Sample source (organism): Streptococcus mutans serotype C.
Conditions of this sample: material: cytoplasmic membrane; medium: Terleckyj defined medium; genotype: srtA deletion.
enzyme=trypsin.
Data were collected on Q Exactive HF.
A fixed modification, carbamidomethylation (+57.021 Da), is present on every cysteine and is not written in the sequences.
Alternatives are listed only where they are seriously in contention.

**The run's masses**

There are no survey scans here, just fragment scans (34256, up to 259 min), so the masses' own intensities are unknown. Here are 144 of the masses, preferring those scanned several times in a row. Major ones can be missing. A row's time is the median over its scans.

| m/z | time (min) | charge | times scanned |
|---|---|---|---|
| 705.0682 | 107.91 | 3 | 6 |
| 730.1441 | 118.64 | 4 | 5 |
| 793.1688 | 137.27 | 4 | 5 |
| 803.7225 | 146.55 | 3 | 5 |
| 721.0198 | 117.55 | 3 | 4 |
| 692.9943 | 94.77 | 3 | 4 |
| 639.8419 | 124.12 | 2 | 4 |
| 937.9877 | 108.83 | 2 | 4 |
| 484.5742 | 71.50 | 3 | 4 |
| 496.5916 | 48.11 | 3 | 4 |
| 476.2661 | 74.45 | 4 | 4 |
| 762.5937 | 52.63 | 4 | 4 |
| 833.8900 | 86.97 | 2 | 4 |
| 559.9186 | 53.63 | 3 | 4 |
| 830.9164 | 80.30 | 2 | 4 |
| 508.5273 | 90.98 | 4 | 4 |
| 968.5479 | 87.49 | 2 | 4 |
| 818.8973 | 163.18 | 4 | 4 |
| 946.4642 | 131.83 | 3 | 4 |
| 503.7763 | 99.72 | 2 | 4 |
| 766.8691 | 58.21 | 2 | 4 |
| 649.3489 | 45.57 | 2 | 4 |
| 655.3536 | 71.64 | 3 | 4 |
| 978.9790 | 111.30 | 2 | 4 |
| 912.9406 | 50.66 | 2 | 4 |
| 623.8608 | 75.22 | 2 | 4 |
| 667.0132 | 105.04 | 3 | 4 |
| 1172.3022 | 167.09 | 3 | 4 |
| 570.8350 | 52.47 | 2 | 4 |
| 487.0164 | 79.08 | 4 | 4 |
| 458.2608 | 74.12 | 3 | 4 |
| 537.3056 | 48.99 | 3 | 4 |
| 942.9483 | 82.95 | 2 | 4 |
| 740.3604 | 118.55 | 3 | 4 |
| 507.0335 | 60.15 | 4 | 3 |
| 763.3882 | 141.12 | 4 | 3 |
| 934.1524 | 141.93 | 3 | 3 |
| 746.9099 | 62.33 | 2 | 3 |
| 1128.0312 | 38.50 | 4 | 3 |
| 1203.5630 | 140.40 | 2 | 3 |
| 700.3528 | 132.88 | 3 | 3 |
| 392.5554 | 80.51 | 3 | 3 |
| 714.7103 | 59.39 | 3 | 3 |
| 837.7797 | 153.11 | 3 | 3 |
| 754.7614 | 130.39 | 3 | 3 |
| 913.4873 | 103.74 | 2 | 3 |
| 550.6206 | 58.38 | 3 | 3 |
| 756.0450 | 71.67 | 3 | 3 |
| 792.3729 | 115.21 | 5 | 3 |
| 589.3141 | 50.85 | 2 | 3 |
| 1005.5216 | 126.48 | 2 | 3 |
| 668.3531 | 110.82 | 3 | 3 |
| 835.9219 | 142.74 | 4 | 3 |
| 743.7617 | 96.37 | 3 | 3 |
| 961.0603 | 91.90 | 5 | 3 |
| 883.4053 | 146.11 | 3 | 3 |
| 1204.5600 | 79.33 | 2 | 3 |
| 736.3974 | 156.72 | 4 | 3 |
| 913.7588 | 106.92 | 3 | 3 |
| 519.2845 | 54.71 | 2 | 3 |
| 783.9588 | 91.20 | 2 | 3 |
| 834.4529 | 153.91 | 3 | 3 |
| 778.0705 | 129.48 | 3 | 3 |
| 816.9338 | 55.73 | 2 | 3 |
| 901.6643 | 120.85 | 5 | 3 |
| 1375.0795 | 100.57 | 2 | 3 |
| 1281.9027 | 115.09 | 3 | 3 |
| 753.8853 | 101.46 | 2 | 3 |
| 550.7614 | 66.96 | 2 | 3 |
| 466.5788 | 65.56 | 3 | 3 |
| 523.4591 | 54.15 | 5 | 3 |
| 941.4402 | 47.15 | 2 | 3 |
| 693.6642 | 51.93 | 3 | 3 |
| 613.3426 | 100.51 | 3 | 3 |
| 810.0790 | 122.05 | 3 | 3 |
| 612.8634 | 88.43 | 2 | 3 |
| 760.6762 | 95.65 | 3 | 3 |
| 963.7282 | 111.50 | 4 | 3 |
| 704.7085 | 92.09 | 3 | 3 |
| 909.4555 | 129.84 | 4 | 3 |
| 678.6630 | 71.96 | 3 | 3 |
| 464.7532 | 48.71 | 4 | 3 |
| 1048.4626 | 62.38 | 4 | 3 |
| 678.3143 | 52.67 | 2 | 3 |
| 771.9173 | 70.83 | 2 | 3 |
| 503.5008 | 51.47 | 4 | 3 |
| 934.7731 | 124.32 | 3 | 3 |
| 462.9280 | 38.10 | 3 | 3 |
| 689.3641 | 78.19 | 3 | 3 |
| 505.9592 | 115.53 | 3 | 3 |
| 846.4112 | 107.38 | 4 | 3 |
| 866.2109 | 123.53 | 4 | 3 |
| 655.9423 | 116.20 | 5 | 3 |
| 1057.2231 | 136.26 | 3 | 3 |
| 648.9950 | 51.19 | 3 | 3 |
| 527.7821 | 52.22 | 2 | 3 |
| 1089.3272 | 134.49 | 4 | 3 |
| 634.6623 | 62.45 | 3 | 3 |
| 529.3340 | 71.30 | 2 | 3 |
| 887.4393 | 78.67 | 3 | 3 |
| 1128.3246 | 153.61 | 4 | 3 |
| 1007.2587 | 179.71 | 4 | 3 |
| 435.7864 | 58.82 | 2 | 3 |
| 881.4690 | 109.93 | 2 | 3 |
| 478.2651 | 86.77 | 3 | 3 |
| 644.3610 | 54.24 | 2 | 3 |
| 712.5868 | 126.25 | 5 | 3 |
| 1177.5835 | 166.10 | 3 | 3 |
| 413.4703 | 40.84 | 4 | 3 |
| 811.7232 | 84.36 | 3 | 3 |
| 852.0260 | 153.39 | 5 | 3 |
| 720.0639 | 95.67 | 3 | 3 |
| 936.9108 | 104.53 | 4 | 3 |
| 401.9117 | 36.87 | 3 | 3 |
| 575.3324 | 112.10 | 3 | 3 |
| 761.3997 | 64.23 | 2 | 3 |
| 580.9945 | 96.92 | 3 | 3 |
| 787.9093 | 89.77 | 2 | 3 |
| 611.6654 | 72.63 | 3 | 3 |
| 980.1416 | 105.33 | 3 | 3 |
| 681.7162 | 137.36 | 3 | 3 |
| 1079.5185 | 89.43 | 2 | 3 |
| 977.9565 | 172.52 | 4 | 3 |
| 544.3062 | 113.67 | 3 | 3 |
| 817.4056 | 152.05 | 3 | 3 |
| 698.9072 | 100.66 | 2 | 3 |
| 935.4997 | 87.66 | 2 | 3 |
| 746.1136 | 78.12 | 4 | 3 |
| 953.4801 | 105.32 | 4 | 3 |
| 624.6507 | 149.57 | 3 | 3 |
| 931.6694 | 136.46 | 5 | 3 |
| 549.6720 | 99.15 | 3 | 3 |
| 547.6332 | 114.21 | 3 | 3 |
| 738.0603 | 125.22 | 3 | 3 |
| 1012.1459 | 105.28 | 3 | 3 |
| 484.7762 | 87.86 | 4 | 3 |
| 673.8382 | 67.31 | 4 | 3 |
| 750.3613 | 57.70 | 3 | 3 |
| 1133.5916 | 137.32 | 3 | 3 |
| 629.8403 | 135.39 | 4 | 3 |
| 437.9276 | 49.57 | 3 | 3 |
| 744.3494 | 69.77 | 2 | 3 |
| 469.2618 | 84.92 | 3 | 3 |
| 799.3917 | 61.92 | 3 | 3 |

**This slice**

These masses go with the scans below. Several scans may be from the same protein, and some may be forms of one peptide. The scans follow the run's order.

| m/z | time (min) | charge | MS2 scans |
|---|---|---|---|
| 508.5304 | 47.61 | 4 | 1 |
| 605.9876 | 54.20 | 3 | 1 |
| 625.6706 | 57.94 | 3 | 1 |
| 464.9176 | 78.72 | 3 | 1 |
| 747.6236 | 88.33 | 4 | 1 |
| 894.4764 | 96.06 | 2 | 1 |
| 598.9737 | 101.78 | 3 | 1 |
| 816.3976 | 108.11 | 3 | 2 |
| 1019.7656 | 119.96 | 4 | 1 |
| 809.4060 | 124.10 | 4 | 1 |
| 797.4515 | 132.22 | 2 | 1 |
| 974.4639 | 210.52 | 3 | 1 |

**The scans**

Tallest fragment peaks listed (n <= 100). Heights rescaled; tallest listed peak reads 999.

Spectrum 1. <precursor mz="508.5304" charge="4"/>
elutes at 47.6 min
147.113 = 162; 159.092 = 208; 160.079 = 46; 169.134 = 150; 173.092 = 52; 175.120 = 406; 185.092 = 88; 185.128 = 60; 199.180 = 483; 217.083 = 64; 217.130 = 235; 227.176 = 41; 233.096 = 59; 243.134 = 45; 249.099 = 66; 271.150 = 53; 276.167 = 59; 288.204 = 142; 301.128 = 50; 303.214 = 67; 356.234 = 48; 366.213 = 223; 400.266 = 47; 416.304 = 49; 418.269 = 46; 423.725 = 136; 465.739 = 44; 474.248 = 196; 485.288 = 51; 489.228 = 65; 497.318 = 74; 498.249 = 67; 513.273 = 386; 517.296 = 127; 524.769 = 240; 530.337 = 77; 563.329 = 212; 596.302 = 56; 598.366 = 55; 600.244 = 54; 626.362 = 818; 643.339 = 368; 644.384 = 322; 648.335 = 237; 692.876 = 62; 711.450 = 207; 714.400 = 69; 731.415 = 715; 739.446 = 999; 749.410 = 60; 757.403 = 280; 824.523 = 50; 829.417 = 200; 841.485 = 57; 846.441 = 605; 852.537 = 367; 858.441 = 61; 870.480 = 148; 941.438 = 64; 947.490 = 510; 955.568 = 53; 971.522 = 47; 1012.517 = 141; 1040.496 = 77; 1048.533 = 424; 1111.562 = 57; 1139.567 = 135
Ion assignments: [(175.120, "y1"), (303.214, "y2"), (530.337, "y4"), (644.384, "y5"), (731.415, "y6"), (366.213, "y6^2"), (846.441, "y7"), (423.725, "y7^2"), (947.490, "y8"), (474.248, "y8^2"), (1048.533, "y9"), (524.769, "y9^2"), (227.176, "b2"), (497.318, "b4"), (739.446, "b6"), (852.537, "b7"), (829.417, "y7-NH3"), (465.739, "y8-NH3^2"), (199.180, "a2"), (711.450, "a6"), (217.083, "int(TD)"), (233.096, "int(MT)"), (243.134, "int(LE)"), (271.150, "int(NR)")]
Best candidate: IINRLELMTTDSNNLKR (prob. 98%)
From: DUF1797 family protein (SMU_564, Q8DVC8)

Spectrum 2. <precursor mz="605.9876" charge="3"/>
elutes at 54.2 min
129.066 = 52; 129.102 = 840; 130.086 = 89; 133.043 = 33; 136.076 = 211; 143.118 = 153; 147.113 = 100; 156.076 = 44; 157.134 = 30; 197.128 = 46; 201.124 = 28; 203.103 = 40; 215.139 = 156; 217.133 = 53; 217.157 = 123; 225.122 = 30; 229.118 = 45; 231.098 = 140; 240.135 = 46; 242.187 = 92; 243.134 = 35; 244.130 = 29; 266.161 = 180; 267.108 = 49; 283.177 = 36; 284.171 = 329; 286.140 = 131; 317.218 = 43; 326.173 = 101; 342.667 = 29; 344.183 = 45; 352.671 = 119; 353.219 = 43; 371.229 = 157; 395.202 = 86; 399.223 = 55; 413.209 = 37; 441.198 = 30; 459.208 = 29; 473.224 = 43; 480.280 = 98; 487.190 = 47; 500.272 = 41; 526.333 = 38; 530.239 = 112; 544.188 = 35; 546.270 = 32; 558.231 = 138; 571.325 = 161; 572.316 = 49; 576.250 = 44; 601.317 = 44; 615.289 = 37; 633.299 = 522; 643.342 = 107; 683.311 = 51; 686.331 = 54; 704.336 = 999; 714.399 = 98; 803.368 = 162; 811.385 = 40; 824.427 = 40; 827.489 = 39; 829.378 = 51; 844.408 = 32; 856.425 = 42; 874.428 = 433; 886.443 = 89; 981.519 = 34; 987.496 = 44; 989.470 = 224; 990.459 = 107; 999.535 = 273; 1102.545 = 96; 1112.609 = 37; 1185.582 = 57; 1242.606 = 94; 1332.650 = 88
Ion assignments: [(147.113, "y1"), (284.171, "y2"), (413.209, "y3"), (633.299, "y5"), (704.336, "y6"), (352.671, "y6^2"), (874.428, "y8"), (989.470, "y9"), (1102.545, "y10"), (1332.650, "y12"), (242.187, "b2"), (371.229, "b3"), (714.399, "b6"), (827.489, "b7"), (999.535, "b9"), (500.272, "b9^2"), (1112.609, "b10"), (129.102, "y1-H2O"), (130.086, "y1-NH3"), (266.161, "y2-H2O"), (395.202, "y3-H2O"), (615.289, "y5-H2O"), (686.331, "y6-H2O"), (856.425, "y8-H2O"), (353.219, "b3-H2O"), (981.519, "b9-H2O"), (197.128, "int(IT-H2O)"), (201.124, "int(LD-CO)"), (203.103, "int(TE-CO)"), (215.139, "int(IT)"), (225.122, "int(EI-H2O)"), (229.118, "int(LD)"), (231.098, "int(TE)"), (243.134, "int(EI)"), (267.108, "int(EH)"), (286.140, "int(LDG)"), (326.173, "int(EIT-H2O)"), (344.183, "int(EIT)"), (399.223, "int(LDGI)"), (459.208, "int(TELD)"), (473.224, "int(EITE)"), (487.190, "int(GYEH)"), (136.076, "imm. Y")]
Best candidate: IKEITELDGIAGYEHK (prob. 99%)
From: Glutamyl aminopeptidase (pepA, A0AAX1K2Q9)
Probable second peptide in the scan: GASDDKGPTIACYYGLK [z=3] - b2 129.066, y3 317.218, y4 480.280, y5 643.342, y8 987.496

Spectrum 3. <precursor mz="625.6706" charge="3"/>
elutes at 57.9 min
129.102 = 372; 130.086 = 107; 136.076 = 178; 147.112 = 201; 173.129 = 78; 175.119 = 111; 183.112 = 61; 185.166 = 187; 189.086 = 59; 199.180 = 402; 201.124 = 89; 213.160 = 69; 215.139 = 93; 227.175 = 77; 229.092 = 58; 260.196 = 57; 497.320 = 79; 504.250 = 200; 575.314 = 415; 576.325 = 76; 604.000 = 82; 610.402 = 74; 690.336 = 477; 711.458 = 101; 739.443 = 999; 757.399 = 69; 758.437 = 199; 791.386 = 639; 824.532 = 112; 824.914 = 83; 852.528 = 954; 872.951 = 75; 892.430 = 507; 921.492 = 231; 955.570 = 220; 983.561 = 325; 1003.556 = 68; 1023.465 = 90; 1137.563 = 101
Relative to scan 1, this peptide measures about 156.10 Da lighter. Recurring here: scan 1's b2, b4, b6 and b7. Moved by the same mass: that scan's y2 to 147.112 (y1 here), y6 to 575.314 (y5 here), y7 to 690.336 (y6 here), y8 to 791.386 (y7 here), y9 to 892.430 (y8 here).
Ion assignments: [(147.112, "y1"), (260.196, "y2"), (575.314, "y5"), (690.336, "y6"), (791.386, "y7"), (892.430, "y8"), (1023.465, "y9"), (824.914, "y14^2"), (227.175, "b2"), (497.320, "b4"), (610.402, "b5"), (739.443, "b6"), (852.528, "b7"), (983.561, "b8"), (129.102, "y1-H2O"), (130.086, "y1-NH3"), (872.951, "y15-NH3^2"), (199.180, "a2"), (824.532, "a7"), (955.570, "a8"), (229.092, "int(NN)")]
Best candidate: IINRLELMTTDSNNLK (prob. 99%)
From: DUF1797 family protein (SMU_564, Q8DVC8)

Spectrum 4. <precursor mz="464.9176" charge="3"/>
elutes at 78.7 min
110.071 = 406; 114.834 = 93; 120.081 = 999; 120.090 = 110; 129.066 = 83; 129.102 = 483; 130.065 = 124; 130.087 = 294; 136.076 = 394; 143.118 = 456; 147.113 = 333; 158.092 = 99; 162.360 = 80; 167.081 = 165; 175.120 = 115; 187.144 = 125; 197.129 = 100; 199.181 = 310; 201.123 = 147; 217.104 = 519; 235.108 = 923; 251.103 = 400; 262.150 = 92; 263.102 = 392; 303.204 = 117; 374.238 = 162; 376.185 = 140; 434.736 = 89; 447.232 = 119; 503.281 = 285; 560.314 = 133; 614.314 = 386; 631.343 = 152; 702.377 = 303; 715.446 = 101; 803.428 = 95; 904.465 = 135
Ion assignments: [(147.113, "y1"), (303.204, "y3"), (374.238, "y4"), (503.281, "y5"), (631.343, "y6"), (702.377, "y7"), (803.428, "y8"), (904.465, "y9"), (263.102, "b2"), (376.185, "b3"), (129.102, "y1-H2O"), (130.087, "y1-NH3"), (614.314, "y6-NH3"), (235.108, "a2"), (129.066, "int(AG)"), (120.081, "imm. F")]
Best candidate: DFLLTTAQEAGVK (prob. 99%)
From: Glutamyl aminopeptidase (pepA, A0AAX1K2Q9)

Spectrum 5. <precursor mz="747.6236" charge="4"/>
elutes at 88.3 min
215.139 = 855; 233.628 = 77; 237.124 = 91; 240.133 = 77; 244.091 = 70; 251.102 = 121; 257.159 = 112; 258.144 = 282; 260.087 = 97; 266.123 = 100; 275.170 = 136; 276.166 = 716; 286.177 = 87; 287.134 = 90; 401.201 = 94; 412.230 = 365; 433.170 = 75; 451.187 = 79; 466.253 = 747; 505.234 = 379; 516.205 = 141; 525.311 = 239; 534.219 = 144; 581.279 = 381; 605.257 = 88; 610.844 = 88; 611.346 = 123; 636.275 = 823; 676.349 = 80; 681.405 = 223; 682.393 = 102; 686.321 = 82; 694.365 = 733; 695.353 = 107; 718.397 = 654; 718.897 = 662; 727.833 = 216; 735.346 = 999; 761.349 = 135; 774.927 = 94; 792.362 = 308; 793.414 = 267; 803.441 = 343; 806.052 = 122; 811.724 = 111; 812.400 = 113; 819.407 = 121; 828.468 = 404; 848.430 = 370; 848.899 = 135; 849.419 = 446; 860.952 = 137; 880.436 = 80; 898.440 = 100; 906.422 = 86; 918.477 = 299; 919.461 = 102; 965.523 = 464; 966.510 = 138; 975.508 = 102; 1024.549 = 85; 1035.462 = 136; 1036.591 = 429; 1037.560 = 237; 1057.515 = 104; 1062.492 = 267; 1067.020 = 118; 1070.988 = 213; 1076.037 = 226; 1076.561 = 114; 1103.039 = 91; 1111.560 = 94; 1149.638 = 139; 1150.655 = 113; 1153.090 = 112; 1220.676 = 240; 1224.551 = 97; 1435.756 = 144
Ion assignments: [(275.170, "y2"), (412.230, "y3"), (525.311, "y4"), (681.405, "y6"), (828.468, "y7"), (965.523, "y8"), (1149.638, "y10"), (1220.676, "y11"), (610.844, "y11^2"), (1435.756, "y13"), (718.397, "y13^2"), (774.927, "y14^2"), (803.441, "y15^2"), (860.952, "y16^2"), (215.139, "b2"), (286.177, "b3"), (401.201, "b4"), (257.159, "y2-H2O"), (258.144, "y2-NH3"), (1067.020, "y20-NH3^2"), (1153.090, "y22-NH3^2"), (906.422, "b9-H2O"), (1070.988, "b21-H2O^2"), (287.134, "int(SQA)"), (611.346, "y11^2 isotope"), (718.897, "y13^2 isotope")]
Best candidate: TIADYTTASNNNDGISQALAHFGVIHQK picked at isotope +1 (prob. 55%); else TIADYTTASNNN(+0.98)DGISQALAHFGVIHQK (prob. 20%); else TIADYTTASN(+0.98)NNDGISQALAHFGVIHQK (prob. 5%)
From: Cof-type HAD-IIB family hydrolase (IGS65_009300, A0AAX1K2T0)

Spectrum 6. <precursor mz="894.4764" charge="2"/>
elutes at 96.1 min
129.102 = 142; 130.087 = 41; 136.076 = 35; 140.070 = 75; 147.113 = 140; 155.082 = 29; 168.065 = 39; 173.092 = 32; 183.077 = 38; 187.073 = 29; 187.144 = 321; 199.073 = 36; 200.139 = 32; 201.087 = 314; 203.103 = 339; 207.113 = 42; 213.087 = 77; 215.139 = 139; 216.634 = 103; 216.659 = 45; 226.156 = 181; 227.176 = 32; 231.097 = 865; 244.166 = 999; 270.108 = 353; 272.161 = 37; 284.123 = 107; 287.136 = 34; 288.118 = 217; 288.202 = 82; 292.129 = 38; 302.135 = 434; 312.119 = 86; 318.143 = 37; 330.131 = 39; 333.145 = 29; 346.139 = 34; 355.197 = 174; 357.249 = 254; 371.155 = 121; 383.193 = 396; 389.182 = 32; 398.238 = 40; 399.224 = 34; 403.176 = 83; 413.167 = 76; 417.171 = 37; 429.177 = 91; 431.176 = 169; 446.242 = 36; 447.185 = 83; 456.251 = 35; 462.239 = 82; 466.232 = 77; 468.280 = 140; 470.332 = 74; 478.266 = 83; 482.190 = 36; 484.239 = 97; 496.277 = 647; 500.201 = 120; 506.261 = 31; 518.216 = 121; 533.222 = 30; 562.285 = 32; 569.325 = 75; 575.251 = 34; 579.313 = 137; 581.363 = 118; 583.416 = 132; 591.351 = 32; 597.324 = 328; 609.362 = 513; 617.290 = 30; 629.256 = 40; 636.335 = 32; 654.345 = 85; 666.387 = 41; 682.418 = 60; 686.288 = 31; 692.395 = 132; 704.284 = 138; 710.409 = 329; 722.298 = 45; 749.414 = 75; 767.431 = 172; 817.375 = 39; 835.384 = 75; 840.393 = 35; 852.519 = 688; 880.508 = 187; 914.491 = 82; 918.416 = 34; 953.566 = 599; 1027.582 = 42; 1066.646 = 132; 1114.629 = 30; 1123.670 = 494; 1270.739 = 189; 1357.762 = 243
Ion assignments: [(147.113, "y1"), (244.166, "y2"), (357.249, "y3"), (470.332, "y4"), (583.416, "y5"), (852.519, "y8"), (953.566, "y9"), (1066.646, "y10"), (1123.670, "y11"), (1270.739, "y12"), (1357.762, "y13"), (231.097, "b2"), (302.135, "b3"), (431.176, "b4"), (722.298, "b7"), (835.384, "b8"), (129.102, "y1-H2O"), (130.087, "y1-NH3"), (226.156, "y2-H2O"), (468.280, "y9-H2O^2"), (213.087, "b2-H2O"), (284.123, "b3-H2O"), (413.167, "b4-H2O"), (500.201, "b5-H2O"), (704.284, "b7-H2O"), (817.375, "b8-H2O"), (918.416, "b9-H2O"), (203.103, "a2"), (155.082, "int(PG)"), (173.092, "int(EA-CO)"), (183.077, "int(EA-H2O)"), (187.144, "int(IT-CO)"), (201.087, "int(EA)"), (215.139, "int(IT)"), (227.176, "int(II)"), (270.108, "int(PGD)"), (272.161, "int(GIT)"), (288.118, "int(AES)"), (292.129, "int(SFG)"), (312.119, "int(EAE-H2O)"), (330.131, "int(EAE)"), (371.155, "int(TPGD)"), (383.193, "int(PGDI)"), (399.224, "int(GDII)"), (496.277, "int(PGDII)"), (609.362, "int(PGDIII)")]
Best candidate: TEAESFGITPGDIIIPK (prob. 99%)
From: Glutamyl aminopeptidase (pepA, A0AAX1K2Q9)

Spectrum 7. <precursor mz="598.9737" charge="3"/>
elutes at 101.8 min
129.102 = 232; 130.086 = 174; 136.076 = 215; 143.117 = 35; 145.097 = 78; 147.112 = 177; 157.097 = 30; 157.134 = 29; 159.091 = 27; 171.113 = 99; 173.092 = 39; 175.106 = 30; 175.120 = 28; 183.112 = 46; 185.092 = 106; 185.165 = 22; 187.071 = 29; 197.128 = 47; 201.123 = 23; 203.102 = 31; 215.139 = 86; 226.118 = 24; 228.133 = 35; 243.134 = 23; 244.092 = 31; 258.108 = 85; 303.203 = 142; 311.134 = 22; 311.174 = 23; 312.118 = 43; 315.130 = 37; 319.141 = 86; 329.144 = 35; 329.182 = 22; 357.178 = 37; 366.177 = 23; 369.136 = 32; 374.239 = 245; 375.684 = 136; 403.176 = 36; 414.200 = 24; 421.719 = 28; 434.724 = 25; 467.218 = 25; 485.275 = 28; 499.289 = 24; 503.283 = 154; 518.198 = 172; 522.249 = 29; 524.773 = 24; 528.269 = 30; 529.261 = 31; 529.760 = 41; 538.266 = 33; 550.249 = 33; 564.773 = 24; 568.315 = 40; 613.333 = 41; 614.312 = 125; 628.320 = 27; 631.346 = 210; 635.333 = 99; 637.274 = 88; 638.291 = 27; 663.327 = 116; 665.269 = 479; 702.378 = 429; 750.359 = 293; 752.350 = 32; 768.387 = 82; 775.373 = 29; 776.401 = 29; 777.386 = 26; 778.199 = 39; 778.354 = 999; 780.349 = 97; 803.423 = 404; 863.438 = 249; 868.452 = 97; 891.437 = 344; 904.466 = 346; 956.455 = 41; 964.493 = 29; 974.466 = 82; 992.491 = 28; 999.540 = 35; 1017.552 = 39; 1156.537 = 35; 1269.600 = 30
Compared with scan 4, this peptide measures about 402.17 Da heavier. Shared peaks include scan 4's y1, y3, y4, y5, y6, y7, y8 and y9. Shifted by that mass: scan 4's b2 to 665.269 (b5 here), b3 to 778.354 (b6 here).
Ion assignments: [(147.112, "y1"), (303.203, "y3"), (374.239, "y4"), (503.283, "y5"), (631.346, "y6"), (702.378, "y7"), (803.423, "y8"), (904.466, "y9"), (1017.552, "y10"), (403.176, "b3"), (518.198, "b4"), (665.269, "b5"), (778.354, "b6"), (891.437, "b7"), (992.491, "b8"), (775.373, "b14^2"), (129.102, "y1-H2O"), (130.086, "y1-NH3"), (485.275, "y5-H2O"), (613.333, "y6-H2O"), (614.312, "y6-NH3"), (999.540, "y10-H2O"), (974.466, "b8-H2O"), (538.266, "b9-H2O^2"), (637.274, "a5"), (750.359, "a6"), (863.438, "a7"), (964.493, "a8"), (145.097, "int(TA-CO)"), (157.097, "int(GV)"), (173.092, "int(TA)"), (175.106, "int(TT-CO)"), (185.092, "int(TT-H2O)"), (197.128, "int(LT-H2O)"), (203.102, "int(TT)"), (215.139, "int(LT)"), (228.133, "int(AGV)"), (258.108, "int(QE)"), (311.134, "int(AQE-H2O)"), (329.144, "int(AQE)"), (357.178, "int(EAGV)")]
Best candidate: DMRDFLLTTAQEAGVK (prob. 99%)
From: Glutamyl aminopeptidase (pepA, A0AAX1K2Q9)

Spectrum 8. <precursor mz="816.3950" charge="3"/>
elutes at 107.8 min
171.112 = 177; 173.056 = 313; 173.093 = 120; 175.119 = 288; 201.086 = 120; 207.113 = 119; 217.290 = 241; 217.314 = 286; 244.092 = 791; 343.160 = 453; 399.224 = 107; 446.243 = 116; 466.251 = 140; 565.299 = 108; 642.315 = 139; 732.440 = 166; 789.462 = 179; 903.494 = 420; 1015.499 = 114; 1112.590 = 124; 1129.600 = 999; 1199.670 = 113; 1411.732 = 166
Ion assignments: [(175.119, "y1"), (732.440, "y6"), (789.462, "y7"), (903.494, "y8"), (1129.600, "y10"), (565.299, "y10^2"), (173.056, "b2"), (244.092, "b3"), (343.160, "b4"), (642.315, "b7"), (1112.590, "y10-NH3"), (171.112, "int(AV)"), (173.093, "int(AE-CO)"), (201.086, "int(AE)"), (399.224, "int(VVAE)")]
Best candidate: DGAVVAEVSFNNDPENGPVFTLR (prob. 90%)
From: DUF1797 family protein (SMU_564, Q8DVC8)

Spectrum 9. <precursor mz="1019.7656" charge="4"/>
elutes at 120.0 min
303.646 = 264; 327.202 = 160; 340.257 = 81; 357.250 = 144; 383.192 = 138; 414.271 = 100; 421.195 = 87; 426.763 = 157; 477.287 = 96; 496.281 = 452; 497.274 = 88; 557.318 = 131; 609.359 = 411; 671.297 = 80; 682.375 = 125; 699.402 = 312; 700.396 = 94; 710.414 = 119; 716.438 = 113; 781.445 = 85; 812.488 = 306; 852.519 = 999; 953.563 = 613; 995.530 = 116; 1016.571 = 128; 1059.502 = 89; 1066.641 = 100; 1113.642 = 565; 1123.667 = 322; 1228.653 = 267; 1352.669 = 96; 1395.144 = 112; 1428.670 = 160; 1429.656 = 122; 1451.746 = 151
Compared with scan 6, this peptide measures about 2288.10 Da heavier. Recurring here: scan 6's y3, y8, y9, y10 and y11.
Ion assignments: [(357.250, "y3"), (852.519, "y8"), (426.763, "y8^2"), (953.563, "y9"), (477.287, "y9^2"), (1066.641, "y10"), (1123.667, "y11"), (995.530, "b11"), (1352.669, "b14"), (1451.746, "b15"), (1395.144, "b28-NH3^2"), (340.257, "int(III)"), (383.192, "int(PGDI)"), (609.359, "int(PGDIII)"), (682.375, "int(PKVEDI)")]
Best candidate: GNNGGASLPKVEDIVFDGGFADKTEAESFGITPGDIIIPK (prob. 60%)
From: Glutamyl aminopeptidase (pepA, A0AAX1K2Q9), if the peptide is right

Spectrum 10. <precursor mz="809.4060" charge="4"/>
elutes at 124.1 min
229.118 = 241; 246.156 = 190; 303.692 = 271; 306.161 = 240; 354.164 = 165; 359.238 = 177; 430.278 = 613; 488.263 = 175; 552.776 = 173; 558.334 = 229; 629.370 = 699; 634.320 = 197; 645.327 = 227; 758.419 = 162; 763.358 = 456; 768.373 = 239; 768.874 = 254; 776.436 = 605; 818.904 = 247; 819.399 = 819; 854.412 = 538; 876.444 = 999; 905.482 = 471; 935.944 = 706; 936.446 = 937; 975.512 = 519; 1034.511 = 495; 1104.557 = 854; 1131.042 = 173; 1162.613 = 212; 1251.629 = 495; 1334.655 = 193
Ion assignments: [(246.156, "y2"), (359.238, "y3"), (430.278, "y4"), (558.334, "y5"), (629.370, "y6"), (776.436, "y7"), (905.482, "y8"), (1034.511, "y9"), (1162.613, "y10"), (1334.655, "y12"), (768.373, "y14^2"), (818.904, "y15^2"), (854.412, "y16^2"), (935.944, "y17^2"), (634.320, "b6"), (763.358, "b7"), (876.444, "b8"), (975.512, "b9"), (488.263, "b9^2"), (1104.557, "b10"), (552.776, "b10^2"), (1251.629, "b11"), (229.118, "int(VE)"), (768.874, "y14^2 isotope"), (936.446, "y17^2 isotope")]
Best candidate: SAFKAEEIVEFLYATSNGDKEEFAQALAR (prob. 99%)
From: Cof-type HAD-IIB family hydrolase (IGS65_009300, A0AAX1K2T0)

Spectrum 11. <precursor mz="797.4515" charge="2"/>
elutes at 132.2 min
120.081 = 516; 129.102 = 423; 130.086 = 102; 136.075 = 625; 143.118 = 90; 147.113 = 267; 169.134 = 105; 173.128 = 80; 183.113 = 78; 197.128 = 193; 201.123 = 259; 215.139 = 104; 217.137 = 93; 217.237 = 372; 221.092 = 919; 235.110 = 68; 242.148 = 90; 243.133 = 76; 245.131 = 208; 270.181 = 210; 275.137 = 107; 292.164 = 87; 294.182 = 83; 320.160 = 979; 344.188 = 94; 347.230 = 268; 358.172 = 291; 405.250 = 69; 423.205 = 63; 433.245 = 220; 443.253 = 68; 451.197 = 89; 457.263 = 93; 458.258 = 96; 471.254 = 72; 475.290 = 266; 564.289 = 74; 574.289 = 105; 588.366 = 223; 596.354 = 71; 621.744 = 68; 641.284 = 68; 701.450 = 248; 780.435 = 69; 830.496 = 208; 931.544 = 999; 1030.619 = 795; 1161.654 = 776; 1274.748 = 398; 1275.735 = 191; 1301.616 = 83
Ion assignments: [(147.113, "y1"), (347.230, "y3"), (475.290, "y4"), (588.366, "y5"), (701.450, "y6"), (830.496, "y7"), (931.544, "y8"), (1030.619, "y9"), (1161.654, "y10"), (1274.748, "y11"), (221.092, "b2"), (320.160, "b3"), (433.245, "b4"), (564.289, "b5"), (129.102, "y1-H2O"), (130.086, "y1-NH3"), (458.258, "y4-NH3"), (457.263, "y8-H2O^2"), (292.164, "a3"), (405.250, "a4"), (173.128, "int(VT-CO)"), (183.113, "int(VT-H2O)"), (201.123, "int(VT)"), (215.139, "int(EL-CO)"), (217.137, "int(LM-CO)"), (242.148, "int(LQ)"), (243.133, "int(EL)"), (245.131, "int(LM)"), (270.181, "int(GVL)"), (443.253, "int(VTEL)"), (136.075, "imm. Y")]
Best candidate: YGVLMVTELLQSLK (prob. 99%)
From: Glutamyl aminopeptidase (pepA, A0AAX1K2Q9)

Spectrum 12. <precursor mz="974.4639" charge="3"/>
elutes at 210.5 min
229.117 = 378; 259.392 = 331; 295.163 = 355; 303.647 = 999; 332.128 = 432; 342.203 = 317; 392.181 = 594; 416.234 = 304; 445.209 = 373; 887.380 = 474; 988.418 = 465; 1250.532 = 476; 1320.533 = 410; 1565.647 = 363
Ion assignments: [(295.163, "y2"), (887.380, "b8"), (988.418, "b9"), (1250.532, "b11"), (1565.647, "b14"), (445.209, "int(IAME)")]
Best candidate: DVAAHETYTFDSIDLIAMEIYDLLY (prob. 60%)
From: DUF1797 family protein (SMU_564, Q8DVC8), if the peptide is right

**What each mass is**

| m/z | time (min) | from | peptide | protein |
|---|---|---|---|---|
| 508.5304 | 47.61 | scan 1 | IINRLELMTTDSNNLKR | DUF1797 family protein (Q8DVC8) |
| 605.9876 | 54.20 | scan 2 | IKEITELDGIAGYEHK | pepA |
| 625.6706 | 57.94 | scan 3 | IINRLELMTTDSNNLK | DUF1797 family protein (Q8DVC8) |
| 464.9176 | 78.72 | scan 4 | DFLLTTAQEAGVK | pepA |
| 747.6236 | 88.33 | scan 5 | TIADYTTASNNNDGISQALAHFGVIHQK picked at isotope +1 (modification uncertain) | Cof-type HAD-IIB family hydrolase (A0AAX1K2T0) |
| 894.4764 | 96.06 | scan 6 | TEAESFGITPGDIIIPK | pepA |
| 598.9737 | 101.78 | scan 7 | DMRDFLLTTAQEAGVK | pepA |
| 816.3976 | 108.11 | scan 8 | DGAVVAEVSFNNDPENGPVFTLR | DUF1797 family protein (Q8DVC8) |
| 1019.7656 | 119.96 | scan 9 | GNNGGASLPKVEDIVFDGGFADKTEAESFGITPGDIIIPK (uncertain) | pepA, if the peptide is right |
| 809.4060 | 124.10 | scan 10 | SAFKAEEIVEFLYATSNGDKEEFAQALAR | Cof-type HAD-IIB family hydrolase (A0AAX1K2T0) |
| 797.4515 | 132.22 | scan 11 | YGVLMVTELLQSLK | pepA |
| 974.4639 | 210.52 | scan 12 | DVAAHETYTFDSIDLIAMEIYDLLY (uncertain) | DUF1797 family protein (Q8DVC8), if the peptide is right |

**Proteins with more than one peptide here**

- Scans 1, 3 and 8: 3 peptides of DUF1797 family protein (SMU_564, Q8DVC8). These scans cover residues 8-24 and 29-51 of its 76 residues. Scan 12 may belong here too.
- Scans 2, 4, 6, 7 and 11: 5 peptides of Glutamyl aminopeptidase (pepA, A0AAX1K2Q9). These scans cover residues 8-23, 148-164, 185-198 and 269-284 of its 355 residues. Scan 9 may belong here too.
- Scans 5 and 10: 2 peptides of Cof-type HAD-IIB family hydrolase (IGS65_009300, A0AAX1K2T0). These scans cover residues 260-287 and 329-357 of its 466 residues.